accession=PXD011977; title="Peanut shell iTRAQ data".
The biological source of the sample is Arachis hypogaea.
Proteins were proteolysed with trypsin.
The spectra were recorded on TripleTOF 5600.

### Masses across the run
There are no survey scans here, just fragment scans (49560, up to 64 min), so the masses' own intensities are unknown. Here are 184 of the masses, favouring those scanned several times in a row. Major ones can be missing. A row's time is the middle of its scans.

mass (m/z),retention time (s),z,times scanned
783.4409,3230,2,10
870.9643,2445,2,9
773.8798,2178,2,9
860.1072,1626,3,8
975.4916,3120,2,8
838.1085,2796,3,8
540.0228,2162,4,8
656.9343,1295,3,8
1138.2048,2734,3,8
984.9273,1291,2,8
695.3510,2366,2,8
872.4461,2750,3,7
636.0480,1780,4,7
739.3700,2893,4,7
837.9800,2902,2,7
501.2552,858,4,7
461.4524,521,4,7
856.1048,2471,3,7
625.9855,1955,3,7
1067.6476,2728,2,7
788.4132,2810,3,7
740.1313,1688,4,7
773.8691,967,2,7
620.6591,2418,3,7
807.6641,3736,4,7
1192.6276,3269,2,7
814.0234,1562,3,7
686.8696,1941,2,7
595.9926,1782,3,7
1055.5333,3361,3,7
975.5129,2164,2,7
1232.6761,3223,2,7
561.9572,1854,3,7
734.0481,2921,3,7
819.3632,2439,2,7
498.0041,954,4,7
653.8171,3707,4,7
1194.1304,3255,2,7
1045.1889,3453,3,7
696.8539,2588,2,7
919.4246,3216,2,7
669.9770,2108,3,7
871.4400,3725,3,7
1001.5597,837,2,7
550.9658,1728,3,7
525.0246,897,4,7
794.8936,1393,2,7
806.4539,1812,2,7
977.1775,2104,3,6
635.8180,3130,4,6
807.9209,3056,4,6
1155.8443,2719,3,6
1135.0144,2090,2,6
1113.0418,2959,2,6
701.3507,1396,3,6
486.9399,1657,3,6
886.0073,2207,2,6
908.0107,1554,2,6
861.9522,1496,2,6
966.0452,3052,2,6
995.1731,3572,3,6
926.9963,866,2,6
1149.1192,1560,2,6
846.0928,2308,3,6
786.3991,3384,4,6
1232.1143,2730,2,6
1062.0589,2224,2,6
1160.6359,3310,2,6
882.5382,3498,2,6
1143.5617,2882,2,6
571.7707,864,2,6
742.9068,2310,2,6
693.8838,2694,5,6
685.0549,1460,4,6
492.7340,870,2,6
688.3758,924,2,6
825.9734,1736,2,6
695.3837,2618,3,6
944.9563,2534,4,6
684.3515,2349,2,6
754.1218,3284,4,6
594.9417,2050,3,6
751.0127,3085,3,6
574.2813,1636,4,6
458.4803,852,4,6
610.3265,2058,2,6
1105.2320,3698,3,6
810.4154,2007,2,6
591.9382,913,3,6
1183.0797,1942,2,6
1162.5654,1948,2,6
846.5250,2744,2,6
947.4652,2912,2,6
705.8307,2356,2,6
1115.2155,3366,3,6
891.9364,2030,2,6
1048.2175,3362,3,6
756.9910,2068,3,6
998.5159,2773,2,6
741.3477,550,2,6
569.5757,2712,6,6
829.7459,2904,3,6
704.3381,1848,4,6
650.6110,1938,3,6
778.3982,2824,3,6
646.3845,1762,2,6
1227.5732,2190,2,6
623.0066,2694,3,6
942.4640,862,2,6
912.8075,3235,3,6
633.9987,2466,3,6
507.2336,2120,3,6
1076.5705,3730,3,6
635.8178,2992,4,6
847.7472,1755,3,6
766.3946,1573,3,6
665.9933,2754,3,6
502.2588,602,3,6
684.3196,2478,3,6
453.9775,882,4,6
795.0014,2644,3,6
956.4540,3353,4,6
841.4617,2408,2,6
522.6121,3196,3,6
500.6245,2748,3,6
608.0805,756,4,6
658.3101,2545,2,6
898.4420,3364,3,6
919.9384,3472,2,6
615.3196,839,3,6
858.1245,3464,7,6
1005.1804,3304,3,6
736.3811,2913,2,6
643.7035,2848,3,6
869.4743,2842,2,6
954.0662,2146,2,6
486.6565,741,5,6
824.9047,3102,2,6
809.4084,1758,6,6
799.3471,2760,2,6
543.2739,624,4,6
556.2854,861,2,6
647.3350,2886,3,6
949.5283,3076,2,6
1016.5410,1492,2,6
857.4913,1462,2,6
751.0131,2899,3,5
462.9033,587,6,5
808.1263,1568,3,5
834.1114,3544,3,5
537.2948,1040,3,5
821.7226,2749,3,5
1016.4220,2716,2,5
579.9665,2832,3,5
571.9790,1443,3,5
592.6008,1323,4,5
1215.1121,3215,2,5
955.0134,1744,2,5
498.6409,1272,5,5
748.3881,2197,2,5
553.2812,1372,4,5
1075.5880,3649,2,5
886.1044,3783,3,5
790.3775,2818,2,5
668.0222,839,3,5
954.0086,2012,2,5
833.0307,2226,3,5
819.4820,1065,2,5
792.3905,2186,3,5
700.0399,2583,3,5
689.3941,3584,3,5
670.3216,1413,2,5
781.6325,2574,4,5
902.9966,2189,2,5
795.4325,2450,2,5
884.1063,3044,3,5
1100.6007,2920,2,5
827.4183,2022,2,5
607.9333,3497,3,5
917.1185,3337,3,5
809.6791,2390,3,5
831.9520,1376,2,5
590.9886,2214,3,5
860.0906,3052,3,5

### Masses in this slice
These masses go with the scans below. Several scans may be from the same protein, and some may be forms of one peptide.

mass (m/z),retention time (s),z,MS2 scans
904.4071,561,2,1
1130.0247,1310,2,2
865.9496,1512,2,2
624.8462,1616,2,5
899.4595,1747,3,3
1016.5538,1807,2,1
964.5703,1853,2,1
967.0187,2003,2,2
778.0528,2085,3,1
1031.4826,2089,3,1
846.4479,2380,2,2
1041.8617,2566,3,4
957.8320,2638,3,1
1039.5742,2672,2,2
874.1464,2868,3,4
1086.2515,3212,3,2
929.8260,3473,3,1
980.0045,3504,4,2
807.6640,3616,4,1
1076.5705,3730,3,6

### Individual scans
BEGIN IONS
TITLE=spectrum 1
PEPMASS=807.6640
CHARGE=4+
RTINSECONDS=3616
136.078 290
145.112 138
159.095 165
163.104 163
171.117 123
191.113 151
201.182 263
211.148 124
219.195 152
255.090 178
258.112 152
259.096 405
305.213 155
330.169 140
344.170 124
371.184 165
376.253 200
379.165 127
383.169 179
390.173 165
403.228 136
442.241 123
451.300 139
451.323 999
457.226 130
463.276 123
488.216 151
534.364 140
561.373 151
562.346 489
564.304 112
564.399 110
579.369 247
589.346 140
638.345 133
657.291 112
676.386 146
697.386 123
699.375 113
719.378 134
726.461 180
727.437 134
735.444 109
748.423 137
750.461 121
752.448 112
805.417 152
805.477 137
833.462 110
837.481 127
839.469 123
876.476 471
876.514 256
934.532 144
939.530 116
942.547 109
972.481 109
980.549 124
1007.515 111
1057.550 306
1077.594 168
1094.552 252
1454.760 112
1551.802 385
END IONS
Likeliest peptide: (itraq8)-ASVWGAMSPIIQEVALNVDSEFQK(itraq8)
P(correct): 99%
Lower-ranked matches: none
Source protein: Cupin type-1 domain-containing protein (Ahy_B03g062349, A0A444ZU18)
Peak annotations: [(159.095, "Imm-W"), (305.213, "cleaved tag"), (371.184, "int. IQE"), (376.253, "b1"), (451.323, "y1"), (463.276, "b2"), (534.364, "a3"), (562.346, "b3"), (579.369, "y2"), (719.378, "y10-NH3^2"), (726.461, "y3"), (748.423, "b4"), (805.417, "b5"), (837.481, "y4-H2O"), (876.476, "b6"), (942.547, "y5"), (1007.515, "b7"), (1057.550, "y6"), (1094.552, "b8"), (1454.760, "y10")]

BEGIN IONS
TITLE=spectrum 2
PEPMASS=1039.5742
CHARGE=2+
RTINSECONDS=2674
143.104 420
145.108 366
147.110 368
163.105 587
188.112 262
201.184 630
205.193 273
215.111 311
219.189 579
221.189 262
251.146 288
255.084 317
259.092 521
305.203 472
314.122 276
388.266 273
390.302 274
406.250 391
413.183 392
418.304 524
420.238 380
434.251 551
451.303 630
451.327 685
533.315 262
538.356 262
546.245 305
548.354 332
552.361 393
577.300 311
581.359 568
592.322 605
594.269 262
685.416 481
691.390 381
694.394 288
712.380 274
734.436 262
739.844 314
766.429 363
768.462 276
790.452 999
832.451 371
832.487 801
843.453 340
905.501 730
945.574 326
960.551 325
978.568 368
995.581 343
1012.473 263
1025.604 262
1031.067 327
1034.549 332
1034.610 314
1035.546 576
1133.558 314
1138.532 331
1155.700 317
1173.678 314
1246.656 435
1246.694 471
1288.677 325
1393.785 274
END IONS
Likeliest peptide: (itraq8)-TGEVVDEVIFFSK(itraq8)
P(correct): 99%
Lower-ranked matches: none
Source protein: D-aminoacyl-tRNA deacylase (Ahy_B01g051475, A0A445ALY0)
Peak annotations: [(406.250, "b1"), (451.327, "y1"), (538.356, "y2"), (592.322, "b3"), (685.416, "y3"), (691.390, "b4"), (694.394, "y9^2"), (790.452, "b5"), (832.487, "y4"), (905.501, "b6"), (945.574, "y5"), (1031.067, "p-NH3^2"), (1034.549, "b7"), (1133.558, "b8"), (1155.700, "y7-H2O"), (1173.678, "y7"), (1246.694, "b9"), (1288.677, "y8"), (1393.785, "b10")]

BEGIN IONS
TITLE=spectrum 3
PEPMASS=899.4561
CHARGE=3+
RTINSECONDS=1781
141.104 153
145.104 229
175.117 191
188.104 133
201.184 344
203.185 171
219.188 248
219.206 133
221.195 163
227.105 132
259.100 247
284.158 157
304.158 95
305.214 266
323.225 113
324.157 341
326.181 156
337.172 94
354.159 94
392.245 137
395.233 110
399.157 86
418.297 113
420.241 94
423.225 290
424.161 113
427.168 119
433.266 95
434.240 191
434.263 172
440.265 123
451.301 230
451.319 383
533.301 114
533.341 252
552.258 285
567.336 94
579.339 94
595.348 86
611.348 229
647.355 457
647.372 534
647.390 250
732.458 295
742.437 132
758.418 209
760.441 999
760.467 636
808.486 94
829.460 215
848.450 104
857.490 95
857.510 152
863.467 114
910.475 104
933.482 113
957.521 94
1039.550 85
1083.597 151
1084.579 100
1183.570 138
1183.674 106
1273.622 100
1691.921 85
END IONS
Likeliest peptide: (itraq8)-EVNLPPEVEIGSGNQAFC(cam)K(itraq8)
P(correct): 99%
Lower-ranked matches: none
Source protein: Uncharacterized protein (Ahy_Scaffold1g107437, A0A444WVW5)
Peak annotations: [(259.100, "int. SGN"), (305.214, "cleaved tag"), (324.157, "int. PPE"), (423.225, "int. PPEV"), (434.263, "b1"), (451.319, "y1"), (533.341, "b2"), (611.348, "y2"), (647.372, "b3"), (732.458, "a4"), (742.437, "b4-H2O"), (758.418, "y3"), (760.441, "b4"), (829.460, "y4"), (857.510, "b5"), (957.521, "y5"), (1083.597, "b7")]

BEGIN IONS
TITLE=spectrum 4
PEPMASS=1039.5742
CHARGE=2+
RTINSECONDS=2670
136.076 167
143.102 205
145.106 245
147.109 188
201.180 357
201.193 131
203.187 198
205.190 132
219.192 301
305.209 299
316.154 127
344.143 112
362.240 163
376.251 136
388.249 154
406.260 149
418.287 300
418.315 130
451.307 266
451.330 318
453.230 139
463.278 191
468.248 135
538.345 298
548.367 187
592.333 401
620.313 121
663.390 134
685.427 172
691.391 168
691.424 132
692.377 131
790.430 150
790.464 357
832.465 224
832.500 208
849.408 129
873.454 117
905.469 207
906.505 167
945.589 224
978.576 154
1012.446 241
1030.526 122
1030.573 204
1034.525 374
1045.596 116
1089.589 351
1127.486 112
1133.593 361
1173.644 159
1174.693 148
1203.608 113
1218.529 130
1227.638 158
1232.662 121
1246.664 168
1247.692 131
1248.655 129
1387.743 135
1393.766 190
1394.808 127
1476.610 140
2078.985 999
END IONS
The same precursor as scan 2 and at about the same time. Recurring here: that scan's b4, b5, b7, b10, y2, y3, y4 and y5.
Likeliest peptide: (itraq8)-TGEVVDEVIFFSK(itraq8)
P(correct): 99%
Lower-ranked matches: none
Source protein: D-aminoacyl-tRNA deacylase (Ahy_B01g051475, A0A445ALY0)
Peak annotations: [(305.209, "cleaved tag"), (344.143, "int. VDE"), (406.260, "b1"), (451.307, "y1"), (463.278, "b2"), (538.345, "y2"), (592.333, "b3"), (663.390, "a4"), (685.427, "y3"), (691.391, "b4"), (790.464, "b5"), (832.500, "y4"), (905.469, "b6"), (945.589, "y5"), (1030.573, "p-H2O^2"), (1034.525, "b7"), (1133.593, "b8"), (1173.644, "y7"), (1246.664, "b9"), (1387.743, "y9"), (1393.766, "b10")]

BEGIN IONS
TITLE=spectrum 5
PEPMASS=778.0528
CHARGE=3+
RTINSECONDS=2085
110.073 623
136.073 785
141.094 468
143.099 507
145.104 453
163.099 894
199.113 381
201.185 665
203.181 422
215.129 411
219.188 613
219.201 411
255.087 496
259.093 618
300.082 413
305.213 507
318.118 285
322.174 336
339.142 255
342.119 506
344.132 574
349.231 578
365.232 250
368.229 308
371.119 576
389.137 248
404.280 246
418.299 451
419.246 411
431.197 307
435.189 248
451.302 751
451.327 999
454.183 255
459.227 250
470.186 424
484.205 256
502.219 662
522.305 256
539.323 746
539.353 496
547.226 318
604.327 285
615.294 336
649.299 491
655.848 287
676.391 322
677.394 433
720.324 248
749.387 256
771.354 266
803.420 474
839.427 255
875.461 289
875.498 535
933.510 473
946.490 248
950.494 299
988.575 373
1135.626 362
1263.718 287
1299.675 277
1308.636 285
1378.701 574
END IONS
Likeliest peptide: LDDSALIPEDQFLAQHPGPLR
P(correct): 99%
Lower-ranked matches: none
Source protein: Splicing factor 3A subunit 1 (Ahy_A09g042150, A0A445BEY0)
Peak annotations: [(110.073, "Imm-H"), (344.132, "b3"), (368.229, "y3-NH3"), (470.186, "int. PEDQ"), (484.205, "b5-H2O"), (502.219, "b5"), (522.305, "y5-NH3"), (539.323, "y5"), (615.294, "b6"), (676.391, "y6"), (875.498, "y8"), (988.575, "y9"), (1135.626, "y10"), (1263.718, "y11"), (1378.701, "y12")]

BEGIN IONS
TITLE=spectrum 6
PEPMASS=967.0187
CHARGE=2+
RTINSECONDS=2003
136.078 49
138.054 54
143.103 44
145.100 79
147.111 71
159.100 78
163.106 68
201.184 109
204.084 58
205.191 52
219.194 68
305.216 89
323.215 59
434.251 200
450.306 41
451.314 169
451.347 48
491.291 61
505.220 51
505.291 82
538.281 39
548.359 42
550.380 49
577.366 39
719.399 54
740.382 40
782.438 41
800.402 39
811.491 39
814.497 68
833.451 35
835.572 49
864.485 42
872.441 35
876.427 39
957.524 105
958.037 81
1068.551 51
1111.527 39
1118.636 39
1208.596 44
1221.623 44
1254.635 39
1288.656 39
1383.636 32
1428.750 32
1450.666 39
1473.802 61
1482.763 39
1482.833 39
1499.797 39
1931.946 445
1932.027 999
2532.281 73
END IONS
Likeliest peptide: (itraq8)-EAFSESLWEVK(itraq8)
P(correct): 99%
Lower-ranked matches: none
Source protein: Protein root UVB sensitive (Ahy_Scaffold1g107257, A0A444WV66)
Peak annotations: [(305.216, "cleaved tag"), (434.251, "b1"), (451.314, "y1"), (505.291, "b2"), (550.380, "y2"), (958.037, "p-H2O^2"), (1068.551, "b7"), (1254.635, "b8"), (1383.636, "b9"), (1428.750, "y9"), (1482.763, "b10"), (1499.797, "y10")]

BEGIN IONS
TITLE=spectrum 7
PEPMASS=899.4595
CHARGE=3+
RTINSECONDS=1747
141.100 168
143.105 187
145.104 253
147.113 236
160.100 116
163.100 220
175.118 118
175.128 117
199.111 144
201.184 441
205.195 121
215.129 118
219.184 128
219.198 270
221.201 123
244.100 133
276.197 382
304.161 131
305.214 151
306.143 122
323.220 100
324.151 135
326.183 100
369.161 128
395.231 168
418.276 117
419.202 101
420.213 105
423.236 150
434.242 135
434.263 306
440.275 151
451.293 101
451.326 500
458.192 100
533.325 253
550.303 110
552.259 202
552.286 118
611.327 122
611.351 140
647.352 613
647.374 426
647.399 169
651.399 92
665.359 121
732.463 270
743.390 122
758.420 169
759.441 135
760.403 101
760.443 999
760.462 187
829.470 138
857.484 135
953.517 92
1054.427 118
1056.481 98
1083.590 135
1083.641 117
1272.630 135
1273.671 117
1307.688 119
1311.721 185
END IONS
The same precursor as scan 3. Shared peaks include that scan's b1, b3, b4, b7, y1, y2, y3 and y4.
Likeliest peptide: (itraq8)-EVNLPPEVEIGSGNQAFC(cam)K(itraq8)
P(correct): 99%
Lower-ranked matches: none
Source protein: Uncharacterized protein (Ahy_Scaffold1g107437, A0A444WVW5)
Peak annotations: [(305.214, "cleaved tag"), (434.263, "b1"), (451.326, "y1"), (533.325, "b2"), (611.351, "y2"), (647.374, "b3"), (665.359, "int. PPEVEI"), (732.463, "a4"), (758.420, "y3"), (760.443, "b4"), (829.470, "y4"), (857.484, "b5"), (1083.590, "b7"), (1272.630, "y9"), (1311.721, "b9")]

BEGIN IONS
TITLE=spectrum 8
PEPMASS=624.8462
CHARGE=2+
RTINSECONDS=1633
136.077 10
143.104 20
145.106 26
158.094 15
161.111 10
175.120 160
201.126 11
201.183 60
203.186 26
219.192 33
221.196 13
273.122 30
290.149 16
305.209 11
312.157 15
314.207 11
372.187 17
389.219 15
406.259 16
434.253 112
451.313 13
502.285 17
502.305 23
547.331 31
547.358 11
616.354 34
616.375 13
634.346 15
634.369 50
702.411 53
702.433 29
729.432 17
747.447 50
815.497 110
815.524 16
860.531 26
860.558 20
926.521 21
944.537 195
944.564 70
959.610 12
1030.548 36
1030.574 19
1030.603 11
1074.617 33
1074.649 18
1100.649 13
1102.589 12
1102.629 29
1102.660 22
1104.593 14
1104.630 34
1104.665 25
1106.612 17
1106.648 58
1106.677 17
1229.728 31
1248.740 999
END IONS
Likeliest peptide: unidentified

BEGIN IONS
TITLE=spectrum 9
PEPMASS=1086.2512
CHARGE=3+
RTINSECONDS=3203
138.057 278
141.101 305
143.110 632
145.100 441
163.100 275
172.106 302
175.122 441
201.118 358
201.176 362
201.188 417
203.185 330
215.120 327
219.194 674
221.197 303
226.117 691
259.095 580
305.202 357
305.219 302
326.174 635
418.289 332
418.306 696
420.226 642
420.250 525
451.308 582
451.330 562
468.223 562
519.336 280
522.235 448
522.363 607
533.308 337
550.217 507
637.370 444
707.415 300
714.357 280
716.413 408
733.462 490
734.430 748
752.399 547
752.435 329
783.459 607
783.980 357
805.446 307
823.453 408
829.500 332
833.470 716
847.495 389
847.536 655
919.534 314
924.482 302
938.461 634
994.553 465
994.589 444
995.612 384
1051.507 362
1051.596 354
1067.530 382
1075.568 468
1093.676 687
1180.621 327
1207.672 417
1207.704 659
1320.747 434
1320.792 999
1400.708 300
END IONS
Likeliest peptide: (itraq8)-ITGASLFVNLPQNQAFSLIDAN(deam)DAK(itraq8)
P(correct): 99%
Lower-ranked matches: none
Source protein: Subtilisin-like protease (Ahy_A04g017840, A0A445DC69)
Peak annotations: [(418.289, "b1"), (451.308, "y1"), (468.223, "int. PQNQ"), (519.336, "b2"), (522.363, "y2"), (637.370, "y3"), (716.413, "b5-H2O"), (734.430, "b5"), (752.399, "y4"), (805.446, "y5-H2O"), (823.453, "y5"), (829.500, "b6-H2O"), (847.536, "b6"), (938.461, "y6"), (994.589, "b7"), (1051.596, "y7"), (1093.676, "b8"), (1207.704, "b9"), (1320.792, "b10")]

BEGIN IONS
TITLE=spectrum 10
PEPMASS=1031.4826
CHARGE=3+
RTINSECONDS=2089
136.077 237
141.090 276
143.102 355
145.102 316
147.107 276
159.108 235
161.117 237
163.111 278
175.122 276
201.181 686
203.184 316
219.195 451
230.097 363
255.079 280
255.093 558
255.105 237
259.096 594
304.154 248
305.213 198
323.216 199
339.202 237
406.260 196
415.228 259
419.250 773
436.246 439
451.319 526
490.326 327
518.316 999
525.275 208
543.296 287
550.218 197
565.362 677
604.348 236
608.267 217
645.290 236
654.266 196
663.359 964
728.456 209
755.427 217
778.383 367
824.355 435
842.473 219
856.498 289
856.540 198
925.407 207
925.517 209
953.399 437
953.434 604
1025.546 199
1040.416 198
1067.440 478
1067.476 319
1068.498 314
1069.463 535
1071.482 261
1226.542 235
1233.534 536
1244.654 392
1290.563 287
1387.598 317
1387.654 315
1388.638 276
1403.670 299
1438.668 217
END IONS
Likeliest peptide: (itraq8)-MSDDAENPC(cam)ILAGFDGSYNYGGK(itraq8) via the M+3 peak
P(correct): 85%
Lower-ranked matches: other (15%)
Source protein: Apyrase (Ahy_B06g084342, A0A444YRM8)
Peak annotations: [(136.077, "Imm-Y"), (305.213, "cleaved tag"), (436.246, "b1"), (451.319, "y1"), (490.326, "y2-H2O"), (565.362, "y3"), (824.355, "b5"), (842.473, "y5"), (953.434, "b6"), (1067.476, "b7"), (1226.542, "y20^2")]

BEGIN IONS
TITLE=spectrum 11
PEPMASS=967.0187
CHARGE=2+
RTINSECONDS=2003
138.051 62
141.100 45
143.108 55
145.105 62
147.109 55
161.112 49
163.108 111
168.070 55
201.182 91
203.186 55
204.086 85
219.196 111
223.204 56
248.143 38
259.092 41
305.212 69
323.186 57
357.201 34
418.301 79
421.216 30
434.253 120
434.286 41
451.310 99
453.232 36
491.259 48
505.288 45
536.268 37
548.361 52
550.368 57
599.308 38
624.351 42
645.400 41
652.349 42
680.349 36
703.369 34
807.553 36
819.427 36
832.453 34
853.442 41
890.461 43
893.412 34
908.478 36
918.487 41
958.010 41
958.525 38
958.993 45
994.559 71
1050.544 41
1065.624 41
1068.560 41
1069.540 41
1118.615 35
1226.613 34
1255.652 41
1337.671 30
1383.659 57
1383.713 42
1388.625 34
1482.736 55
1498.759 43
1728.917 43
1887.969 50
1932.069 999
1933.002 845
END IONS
Same precursor as scan 6 and at about the same time. The peaks in common include scan 6's b1, b2, b7, b9, b10, y1 and y2.
Likeliest peptide: (itraq8)-EAFSESLWEVK(itraq8)
P(correct): 99%
Lower-ranked matches: none
Source protein: Protein root UVB sensitive (Ahy_Scaffold1g107257, A0A444WV66)
Peak annotations: [(305.212, "cleaved tag"), (434.253, "b1"), (434.286, "y1-NH3"), (451.310, "y1"), (505.288, "b2"), (550.368, "y2"), (624.351, "a3"), (652.349, "b3"), (958.010, "p-H2O^2"), (958.525, "p-NH3^2"), (1050.544, "b7-H2O"), (1065.624, "y6"), (1068.560, "b7"), (1383.659, "b9"), (1482.736, "b10")]

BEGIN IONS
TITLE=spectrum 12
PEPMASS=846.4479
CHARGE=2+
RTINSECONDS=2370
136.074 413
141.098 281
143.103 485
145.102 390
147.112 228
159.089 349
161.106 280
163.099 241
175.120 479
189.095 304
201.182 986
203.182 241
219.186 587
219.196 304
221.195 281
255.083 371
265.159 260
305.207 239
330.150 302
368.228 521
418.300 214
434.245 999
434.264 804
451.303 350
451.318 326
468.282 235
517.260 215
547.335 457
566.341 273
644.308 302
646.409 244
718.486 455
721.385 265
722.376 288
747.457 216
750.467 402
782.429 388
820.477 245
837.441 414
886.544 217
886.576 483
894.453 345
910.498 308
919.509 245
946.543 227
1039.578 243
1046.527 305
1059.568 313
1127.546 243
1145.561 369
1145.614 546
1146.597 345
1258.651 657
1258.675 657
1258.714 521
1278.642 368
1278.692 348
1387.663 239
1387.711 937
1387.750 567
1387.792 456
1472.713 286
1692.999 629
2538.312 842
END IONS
Likeliest peptide: (itraq8)-EIVTYFSYPIR
P(correct): 99%
Lower-ranked matches: none
Source protein: Naringenin,2-oxoglutarate 3-dioxygenase (Ahy_A01g003995, A0A445EUG6)
Peak annotations: [(136.074, "Imm-Y"), (175.120, "y1"), (368.228, "y3-NH3"), (434.264, "b1"), (547.335, "b2"), (646.409, "b3"), (747.457, "b4"), (782.429, "y6"), (837.441, "p-H2O^2"), (910.498, "b5"), (1039.578, "b6-H2O"), (1046.527, "y8"), (1127.546, "y9-H2O"), (1145.614, "y9"), (1258.675, "y10")]

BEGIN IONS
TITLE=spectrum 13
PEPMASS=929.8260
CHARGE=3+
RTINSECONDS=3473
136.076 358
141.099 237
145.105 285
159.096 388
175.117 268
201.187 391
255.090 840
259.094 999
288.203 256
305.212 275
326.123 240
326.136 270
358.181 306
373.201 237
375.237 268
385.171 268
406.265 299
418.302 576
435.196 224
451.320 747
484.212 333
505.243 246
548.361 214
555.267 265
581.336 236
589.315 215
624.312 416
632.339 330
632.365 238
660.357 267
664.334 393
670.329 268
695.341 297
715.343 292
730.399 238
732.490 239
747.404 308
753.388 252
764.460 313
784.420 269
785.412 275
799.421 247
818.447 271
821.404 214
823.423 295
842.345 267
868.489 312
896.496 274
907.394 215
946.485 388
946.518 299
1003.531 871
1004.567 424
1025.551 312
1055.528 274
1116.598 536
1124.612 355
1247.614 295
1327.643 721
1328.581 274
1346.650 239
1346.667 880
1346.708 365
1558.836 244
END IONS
Likeliest peptide: (itraq8)-TPEPFQDQVIVLIGGAASAVDISR
P(correct): 99%
Lower-ranked matches: none
Source protein: Flavin-containing monooxygenase (Ahy_A05g025832, A0A445D9N0)
Peak annotations: [(175.117, "y1"), (305.212, "cleaved tag"), (375.237, "y3"), (406.265, "b1"), (589.315, "y5"), (632.365, "b3"), (660.357, "y6"), (715.343, "int. PFQDQV"), (730.399, "y7-NH3"), (747.404, "y7"), (818.447, "y8"), (946.485, "y10"), (1003.531, "y11"), (1004.567, "b6"), (1116.598, "y12"), (1247.614, "b8"), (1346.708, "b9"), (1558.836, "b11")]

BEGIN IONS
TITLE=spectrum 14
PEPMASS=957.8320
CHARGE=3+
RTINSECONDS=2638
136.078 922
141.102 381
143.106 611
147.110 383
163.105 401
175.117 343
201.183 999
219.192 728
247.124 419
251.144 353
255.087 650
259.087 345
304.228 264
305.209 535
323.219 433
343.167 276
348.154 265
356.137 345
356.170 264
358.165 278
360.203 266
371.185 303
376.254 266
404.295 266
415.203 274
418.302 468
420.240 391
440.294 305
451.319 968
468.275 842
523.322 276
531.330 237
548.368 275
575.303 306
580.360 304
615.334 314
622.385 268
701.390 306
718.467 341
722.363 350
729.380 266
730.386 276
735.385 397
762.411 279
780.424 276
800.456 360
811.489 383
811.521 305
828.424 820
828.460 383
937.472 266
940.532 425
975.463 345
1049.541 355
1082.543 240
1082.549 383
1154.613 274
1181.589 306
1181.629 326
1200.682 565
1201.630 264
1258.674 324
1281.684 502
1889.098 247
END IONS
Likeliest peptide: (itraq8)-YFNVM(ox)ILGPTQSPYEGGVFK(itraq8)
P(correct): 99%
Lower-ranked matches: none
Source protein: E2 ubiquitin-conjugating enzyme (Ahy_A03g014773, Q45W77)
Peak annotations: [(136.078, "Imm-Y"), (305.209, "cleaved tag"), (348.154, "int. SPY"), (440.294, "a1"), (451.319, "y1"), (468.275, "b1"), (615.334, "b2"), (701.390, "a3"), (729.380, "b3"), (800.456, "a4"), (811.489, "y5"), (828.460, "b4"), (940.532, "y6"), (975.463, "b5"), (1200.682, "y8"), (1201.630, "b7"), (1258.674, "b8")]

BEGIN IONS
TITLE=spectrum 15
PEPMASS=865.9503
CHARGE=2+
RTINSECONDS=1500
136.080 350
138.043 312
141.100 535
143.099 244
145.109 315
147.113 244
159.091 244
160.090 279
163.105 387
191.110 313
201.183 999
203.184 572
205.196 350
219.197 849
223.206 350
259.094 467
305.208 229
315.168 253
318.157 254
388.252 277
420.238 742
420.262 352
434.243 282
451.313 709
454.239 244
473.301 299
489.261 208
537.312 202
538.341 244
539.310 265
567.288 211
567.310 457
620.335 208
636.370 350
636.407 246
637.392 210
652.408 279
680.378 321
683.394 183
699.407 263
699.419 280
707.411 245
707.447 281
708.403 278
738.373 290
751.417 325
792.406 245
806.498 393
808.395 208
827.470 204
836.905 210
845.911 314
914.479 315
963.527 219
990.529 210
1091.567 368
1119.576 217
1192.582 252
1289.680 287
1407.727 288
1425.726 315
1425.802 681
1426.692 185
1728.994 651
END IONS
Likeliest peptide: (itraq8)-DFIAYYDSK(itraq8) via the M+1 peak
P(correct): 99%
Lower-ranked matches: none
Source protein: Fe2OG dioxygenase domain-containing protein (Ahy_B05g074052, A0A444YXU3)
Peak annotations: [(305.208, "cleaved tag"), (420.238, "b1"), (451.313, "y1"), (538.341, "y2"), (539.310, "a2"), (567.310, "b2"), (652.408, "a3"), (680.378, "b3"), (751.417, "b4"), (914.479, "b5"), (1192.582, "b7")]

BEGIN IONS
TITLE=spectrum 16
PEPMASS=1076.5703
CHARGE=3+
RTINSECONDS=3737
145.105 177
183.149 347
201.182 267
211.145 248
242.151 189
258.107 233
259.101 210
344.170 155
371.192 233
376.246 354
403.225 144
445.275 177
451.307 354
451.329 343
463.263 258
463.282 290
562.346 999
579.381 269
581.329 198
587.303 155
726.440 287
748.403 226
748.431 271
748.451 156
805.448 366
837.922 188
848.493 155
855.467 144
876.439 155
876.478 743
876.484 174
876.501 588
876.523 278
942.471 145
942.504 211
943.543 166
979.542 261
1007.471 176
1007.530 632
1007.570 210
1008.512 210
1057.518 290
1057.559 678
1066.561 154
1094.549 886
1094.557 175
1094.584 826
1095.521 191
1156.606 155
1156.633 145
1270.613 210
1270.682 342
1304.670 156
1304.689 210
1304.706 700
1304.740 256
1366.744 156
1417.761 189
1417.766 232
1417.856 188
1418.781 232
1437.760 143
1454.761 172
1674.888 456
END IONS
The same neutral mass as scan 1, at another charge, but 2 min later. The peaks in common include scan 1's b3, b4, b6, b7, b8, y2, y6 and y10.
Likeliest peptide: (itraq8)-ASVWGAMSPIIQEVALNVDSEFQK(itraq8)
P(correct): 99%
Lower-ranked matches: none
Source protein: Cupin type-1 domain-containing protein (Ahy_B03g062349, A0A444ZU18)
Peak annotations: [(183.149, "int. PI-CO"), (211.145, "int. PI"), (242.151, "int. IQ"), (258.107, "int. QE"), (371.192, "int. IQE"), (376.246, "b1"), (445.275, "b2-H2O"), (451.307, "y1"), (463.263, "y5-NH3^2"), (463.282, "b2"), (562.346, "b3"), (579.381, "y2"), (581.329, "int. PIIQE"), (726.440, "y3"), (748.431, "b4"), (805.448, "b5"), (848.493, "a6"), (855.467, "y4"), (876.484, "b6"), (942.504, "y5"), (979.542, "a7"), (1007.530, "b7"), (1057.559, "y6"), (1066.561, "a8"), (1094.557, "b8"), (1156.606, "y7"), (1270.682, "y8"), (1304.689, "b10"), (1366.744, "y9-NH3"), (1417.761, "y23-H2O^2"), (1417.766, "b11"), (1418.781, "b11 isotope"), (1437.760, "y10-NH3"), (1454.761, "y10"), (1674.888, "b13")]

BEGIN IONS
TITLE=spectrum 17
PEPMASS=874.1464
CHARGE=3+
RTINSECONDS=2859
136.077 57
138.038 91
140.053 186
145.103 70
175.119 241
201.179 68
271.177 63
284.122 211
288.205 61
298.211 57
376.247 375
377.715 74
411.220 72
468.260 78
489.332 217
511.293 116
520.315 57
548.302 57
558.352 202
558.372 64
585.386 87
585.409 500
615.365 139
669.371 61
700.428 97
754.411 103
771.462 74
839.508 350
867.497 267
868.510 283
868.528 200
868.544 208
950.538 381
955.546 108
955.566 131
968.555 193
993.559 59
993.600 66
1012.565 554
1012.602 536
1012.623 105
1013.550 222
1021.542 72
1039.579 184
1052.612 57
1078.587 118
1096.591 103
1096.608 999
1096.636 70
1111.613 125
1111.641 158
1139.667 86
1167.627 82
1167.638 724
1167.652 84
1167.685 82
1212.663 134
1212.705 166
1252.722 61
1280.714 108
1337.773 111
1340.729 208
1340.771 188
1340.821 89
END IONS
Likeliest peptide: (itraq8)-C(cam)K(itraq8)DLSAGVIGSC(cam)YLLSIR
P(correct): 85%
Lower-ranked matches: other (15%)
Source protein: F-box domain-containing protein (Ahy_B09g099686, A0A444XUE4)
Peak annotations: [(136.077, "Imm-Y"), (175.119, "y1"), (271.177, "y2-NH3"), (288.205, "y2"), (669.371, "y12^2"), (868.510, "p-NH3^3"), (993.559, "y8-H2O"), (1012.565, "b3"), (1078.587, "y17^2"), (1212.705, "b5"), (1280.714, "y11"), (1337.773, "y12"), (1340.729, "b7")]

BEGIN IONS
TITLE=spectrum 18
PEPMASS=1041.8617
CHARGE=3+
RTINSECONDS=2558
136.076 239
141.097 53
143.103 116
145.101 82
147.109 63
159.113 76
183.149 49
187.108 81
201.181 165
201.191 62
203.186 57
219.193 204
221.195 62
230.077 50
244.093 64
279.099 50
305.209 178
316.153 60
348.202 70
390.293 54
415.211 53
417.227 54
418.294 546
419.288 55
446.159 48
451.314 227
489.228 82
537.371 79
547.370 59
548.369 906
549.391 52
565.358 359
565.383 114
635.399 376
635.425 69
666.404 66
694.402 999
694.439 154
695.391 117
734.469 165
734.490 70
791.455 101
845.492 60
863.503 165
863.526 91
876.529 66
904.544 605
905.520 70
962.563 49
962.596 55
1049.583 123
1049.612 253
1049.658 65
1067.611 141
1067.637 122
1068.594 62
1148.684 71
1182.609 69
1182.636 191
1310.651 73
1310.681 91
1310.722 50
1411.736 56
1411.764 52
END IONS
Likeliest peptide: (itraq8)-LFEPIYDQTDGGDGYVSVEVSPK(itraq8)
P(correct): 99%
Lower-ranked matches: none
Source protein: Uncharacterized protein (Ahy_A04g017076, A0A445D9V9)
Peak annotations: [(136.076, "Imm-Y"), (159.113, "int. VS-CO"), (187.108, "int. VS"), (230.077, "int. DGG"), (244.093, "int. DQ"), (279.099, "int. YD"), (305.209, "cleaved tag"), (316.153, "int. SVE"), (390.293, "a1"), (415.211, "int. VSVE"), (418.294, "b1"), (451.314, "y1"), (489.228, "int. PIYD"), (537.371, "a2"), (548.369, "y2"), (565.358, "b2"), (635.399, "y3"), (666.404, "a3"), (694.402, "b3"), (734.469, "y4"), (791.455, "b4"), (845.492, "y5-H2O"), (863.503, "y5"), (904.544, "b5"), (962.596, "y6"), (1049.583, "b6-H2O"), (1049.612, "y7"), (1067.611, "b6"), (1148.684, "y8"), (1182.636, "b7"), (1310.681, "b8"), (1411.736, "b9")]

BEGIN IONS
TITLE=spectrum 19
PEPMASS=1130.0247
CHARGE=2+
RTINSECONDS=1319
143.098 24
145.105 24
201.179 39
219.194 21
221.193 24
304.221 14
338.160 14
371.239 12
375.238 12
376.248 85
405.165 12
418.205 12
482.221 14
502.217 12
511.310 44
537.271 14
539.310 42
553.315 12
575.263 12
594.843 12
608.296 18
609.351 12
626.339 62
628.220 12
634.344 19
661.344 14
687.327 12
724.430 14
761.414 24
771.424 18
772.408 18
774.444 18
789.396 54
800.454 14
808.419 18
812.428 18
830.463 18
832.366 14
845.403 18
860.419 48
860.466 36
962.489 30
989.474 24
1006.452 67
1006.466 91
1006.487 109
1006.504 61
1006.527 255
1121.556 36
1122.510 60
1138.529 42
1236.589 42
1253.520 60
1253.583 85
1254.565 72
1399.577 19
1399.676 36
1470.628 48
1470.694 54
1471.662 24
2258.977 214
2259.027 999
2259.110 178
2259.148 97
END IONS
Likeliest peptide: (itraq8)-AYSYAYDDPTSIATC(cam)TR
P(correct): 99%
Lower-ranked matches: none
Source protein: Thaumatin-like protein (Ahy_B03g062392, A0A444ZTZ9)
Peak annotations: [(376.248, "b1"), (511.310, "a2"), (539.310, "b2"), (608.296, "y5"), (626.339, "b3"), (761.414, "a4"), (771.424, "b4-H2O"), (789.396, "b4"), (808.419, "y7"), (860.466, "b5"), (989.474, "y9-NH3"), (1006.504, "y9"), (1121.556, "y10"), (1138.529, "b7"), (1236.589, "y11"), (1253.583, "b8"), (1399.577, "y12"), (1470.628, "y13"), (2259.027, "p")]

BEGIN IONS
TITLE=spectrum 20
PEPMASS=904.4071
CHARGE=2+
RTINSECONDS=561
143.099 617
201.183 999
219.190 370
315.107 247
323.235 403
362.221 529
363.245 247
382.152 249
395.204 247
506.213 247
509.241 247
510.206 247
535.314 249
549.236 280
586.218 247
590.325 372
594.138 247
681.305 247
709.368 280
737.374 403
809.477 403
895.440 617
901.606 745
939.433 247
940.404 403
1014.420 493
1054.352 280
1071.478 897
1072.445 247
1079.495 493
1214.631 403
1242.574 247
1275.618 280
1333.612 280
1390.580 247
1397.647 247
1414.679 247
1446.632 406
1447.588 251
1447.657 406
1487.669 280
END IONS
Likeliest peptide: (itraq8)-GGGGGFGGGGGGYGGGGYR
P(correct): 90%
Lower-ranked matches: none
Source protein: RRM domain-containing protein (Ahy_A04g021461, A0A445DKG9)
Peak annotations: [(362.221, "b1"), (395.204, "y3"), (509.241, "y5"), (549.236, "y6-NH3"), (590.325, "b5"), (737.374, "b6"), (895.440, "p-H2O^2"), (940.404, "y11-NH3"), (1014.420, "y12"), (1071.478, "y13"), (1079.495, "b12"), (1242.574, "b13"), (1446.632, "y18"), (1447.657, "y18 isotope")]

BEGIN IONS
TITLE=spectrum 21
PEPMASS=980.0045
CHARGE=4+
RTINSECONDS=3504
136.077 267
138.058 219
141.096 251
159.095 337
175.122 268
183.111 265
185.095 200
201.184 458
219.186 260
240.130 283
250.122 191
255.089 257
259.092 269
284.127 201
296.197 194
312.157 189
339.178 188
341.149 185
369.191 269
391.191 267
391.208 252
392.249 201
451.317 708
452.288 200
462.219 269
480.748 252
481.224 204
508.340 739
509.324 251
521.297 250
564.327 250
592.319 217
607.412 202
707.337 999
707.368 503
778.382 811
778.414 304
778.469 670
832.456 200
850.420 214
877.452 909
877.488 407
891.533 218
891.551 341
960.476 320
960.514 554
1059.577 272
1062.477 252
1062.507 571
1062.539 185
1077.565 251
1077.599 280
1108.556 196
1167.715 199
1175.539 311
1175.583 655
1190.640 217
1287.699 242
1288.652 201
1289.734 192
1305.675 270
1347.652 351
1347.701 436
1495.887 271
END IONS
Likeliest peptide: (itraq8)-SEADAVTVLDGNQEGAFQWVTINYLLGNVGK(itraq8)
P(correct): 99%
Lower-ranked matches: none
Source protein: Apyrase (Ahy_B06g084342, A0A444YRM8)
Peak annotations: [(136.077, "Imm-Y"), (391.191, "int. INY"), (392.249, "b1"), (451.317, "y1"), (508.340, "y2"), (521.297, "b2"), (564.327, "a3"), (592.319, "b3"), (607.412, "y3"), (707.337, "b4"), (778.382, "b5"), (778.469, "y5"), (877.452, "b6"), (891.551, "y6"), (960.476, "b7-H2O"), (1059.577, "b8-H2O"), (1077.565, "b8"), (1167.715, "y8"), (1190.640, "b9"), (1287.699, "b10-H2O"), (1305.675, "b10"), (1495.887, "y11")]

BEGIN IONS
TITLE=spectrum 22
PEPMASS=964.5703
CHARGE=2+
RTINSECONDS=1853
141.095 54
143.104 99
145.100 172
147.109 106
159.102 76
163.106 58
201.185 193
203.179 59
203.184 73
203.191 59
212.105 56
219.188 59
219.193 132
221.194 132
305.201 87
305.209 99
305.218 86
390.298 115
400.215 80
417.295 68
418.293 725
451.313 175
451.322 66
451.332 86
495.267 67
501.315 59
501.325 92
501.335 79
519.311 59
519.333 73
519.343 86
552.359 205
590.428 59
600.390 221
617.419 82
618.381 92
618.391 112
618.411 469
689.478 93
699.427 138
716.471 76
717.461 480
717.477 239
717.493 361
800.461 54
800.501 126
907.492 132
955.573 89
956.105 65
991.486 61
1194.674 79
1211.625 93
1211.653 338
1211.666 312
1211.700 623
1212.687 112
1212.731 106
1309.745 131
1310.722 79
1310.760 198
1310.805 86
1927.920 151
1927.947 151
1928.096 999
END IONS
Likeliest peptide: (itraq8)-ITVVPNSLTFTK(itraq8)
P(correct): 99%
Lower-ranked matches: none
Source protein: Subtilisin-like protease (Ahy_A04g017840, A0A445DC69)
Peak annotations: [(305.209, "cleaved tag"), (390.298, "a1"), (418.293, "b1"), (451.322, "y1"), (501.335, "b2-H2O"), (519.343, "b2"), (552.359, "y2"), (590.428, "a3"), (600.390, "b3-H2O"), (618.411, "b3"), (689.478, "a4"), (699.427, "y3"), (717.477, "b4"), (800.501, "y4"), (955.573, "p-H2O^2"), (956.105, "p-NH3^2"), (1194.674, "y8-NH3"), (1211.700, "y8"), (1212.687, "y8 isotope"), (1212.731, "b9-NH3"), (1310.760, "y9")]

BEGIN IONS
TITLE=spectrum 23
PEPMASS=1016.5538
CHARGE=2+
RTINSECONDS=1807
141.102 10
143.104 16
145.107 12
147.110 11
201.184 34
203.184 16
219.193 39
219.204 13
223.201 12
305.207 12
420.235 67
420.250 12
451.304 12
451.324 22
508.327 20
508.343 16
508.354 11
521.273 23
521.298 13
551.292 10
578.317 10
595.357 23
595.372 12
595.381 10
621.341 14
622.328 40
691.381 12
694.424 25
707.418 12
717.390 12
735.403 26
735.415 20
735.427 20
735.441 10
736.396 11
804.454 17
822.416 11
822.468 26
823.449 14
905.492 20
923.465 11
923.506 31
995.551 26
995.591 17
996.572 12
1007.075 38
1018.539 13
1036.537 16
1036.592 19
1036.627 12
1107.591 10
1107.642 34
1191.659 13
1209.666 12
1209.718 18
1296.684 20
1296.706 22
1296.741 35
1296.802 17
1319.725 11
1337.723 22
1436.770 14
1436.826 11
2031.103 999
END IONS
Likeliest peptide: (itraq8)-DTTISTLATEVSGK(itraq8) via the M+1 peak
P(correct): 99%
Lower-ranked matches: none
Source protein: MPN domain-containing protein (Ahy_A07g031978, A0A445C5K9)
Peak annotations: [(420.235, "b1"), (451.324, "y1"), (508.343, "y2"), (521.298, "b2"), (595.372, "y3"), (622.328, "b3"), (694.424, "y4"), (717.390, "b4-H2O"), (735.415, "b4"), (804.454, "b5-H2O"), (822.468, "b5"), (905.492, "b6-H2O"), (923.506, "b6"), (995.551, "y7"), (1007.075, "p-H2O^2"), (1018.539, "b7-H2O"), (1036.592, "b7"), (1107.642, "b8"), (1191.659, "y9-H2O"), (1209.718, "y9"), (1296.741, "y10"), (1319.725, "b10-H2O"), (1337.723, "b10"), (1436.770, "b11")]

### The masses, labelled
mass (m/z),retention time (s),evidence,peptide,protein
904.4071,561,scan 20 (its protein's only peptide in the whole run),(itraq8)-GGGGGFGGGGGGYGGGGYR,RRM domain-containing protein (A0A445DKG9) (rests on one peptide)
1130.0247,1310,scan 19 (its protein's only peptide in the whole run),(itraq8)-AYSYAYDDPTSIATC(cam)TR,Thaumatin-like protein (A0A444ZTZ9) (rests on one peptide)
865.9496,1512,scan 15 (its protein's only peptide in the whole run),(itraq8)-DFIAYYDSK(itraq8) via the M+1 peak,Fe2OG dioxygenase domain-containing protein (A0A444YXU3) (rests on one peptide)
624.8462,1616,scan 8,unknown,-
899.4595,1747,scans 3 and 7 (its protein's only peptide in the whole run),(itraq8)-EVNLPPEVEIGSGNQAFC(cam)K(itraq8),Uncharacterized protein (A0A444WVW5) (rests on one peptide)
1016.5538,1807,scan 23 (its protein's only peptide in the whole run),(itraq8)-DTTISTLATEVSGK(itraq8) via the M+1 peak,MPN domain-containing protein (A0A445C5K9) (rests on one peptide)
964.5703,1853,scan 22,(itraq8)-ITVVPNSLTFTK(itraq8),Subtilisin-like protease (A0A445DC69)
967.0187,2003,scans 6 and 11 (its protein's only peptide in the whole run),(itraq8)-EAFSESLWEVK(itraq8),Protein root UVB sensitive (A0A444WV66) (rests on one peptide)
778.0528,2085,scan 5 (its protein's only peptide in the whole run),LDDSALIPEDQFLAQHPGPLR,Splicing factor 3A subunit 1 (A0A445BEY0) (rests on one peptide)
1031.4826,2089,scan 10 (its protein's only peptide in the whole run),(itraq8)-MSDDAENPC(cam)ILAGFDGSYNYGGK(itraq8) via the M+3 peak,Apyrase (A0A444YRM8) (rests on one peptide)
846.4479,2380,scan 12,(itraq8)-EIVTYFSYPIR,"Naringenin,2-oxoglutarate 3-dioxygenase (A0A445EUG6)"
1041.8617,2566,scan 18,(itraq8)-LFEPIYDQTDGGDGYVSVEVSPK(itraq8),Uncharacterized protein (A0A445D9V9)
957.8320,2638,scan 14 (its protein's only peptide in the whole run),(itraq8)-YFNVM(ox)ILGPTQSPYEGGVFK(itraq8),E2 ubiquitin-conjugating enzyme (Q45W77) (rests on one peptide)
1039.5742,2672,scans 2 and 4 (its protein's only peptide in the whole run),(itraq8)-TGEVVDEVIFFSK(itraq8),D-aminoacyl-tRNA deacylase (A0A445ALY0) (rests on one peptide)
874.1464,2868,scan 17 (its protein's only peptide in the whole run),(itraq8)-C(cam)K(itraq8)DLSAGVIGSC(cam)YLLSIR,F-box domain-containing protein (A0A444XUE4) (rests on one peptide)
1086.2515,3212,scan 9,(itraq8)-ITGASLFVNLPQNQAFSLIDAN(deam)DAK(itraq8),Subtilisin-like protease (A0A445DC69)
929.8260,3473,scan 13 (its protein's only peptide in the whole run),(itraq8)-TPEPFQDQVIVLIGGAASAVDISR,Flavin-containing monooxygenase (A0A445D9N0) (rests on one peptide)
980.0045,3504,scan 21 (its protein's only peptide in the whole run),(itraq8)-SEADAVTVLDGNQEGAFQWVTINYLLGNVGK(itraq8),Apyrase (A0A444YRM8) (rests on one peptide)
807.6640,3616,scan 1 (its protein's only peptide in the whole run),(itraq8)-ASVWGAMSPIIQEVALNVDSEFQK(itraq8),Cupin type-1 domain-containing protein (A0A444ZU18) (rests on one peptide)
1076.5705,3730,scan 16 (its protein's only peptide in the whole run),(itraq8)-ASVWGAMSPIIQEVALNVDSEFQK(itraq8),Cupin type-1 domain-containing protein (A0A444ZU18) (rests on one peptide)

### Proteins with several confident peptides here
- Scans 9 and 22: 2 peptides of Subtilisin-like protease (Ahy_A04g017840, A0A445DC69). These scans cover residues 384-408 and 751-762 of its 808 residues.
- Scans 10 and 21: 2 peptides of Apyrase (Ahy_B06g084342, A0A444YRM8). These scans cover residues 179-209 and 282-304 of its 469 residues.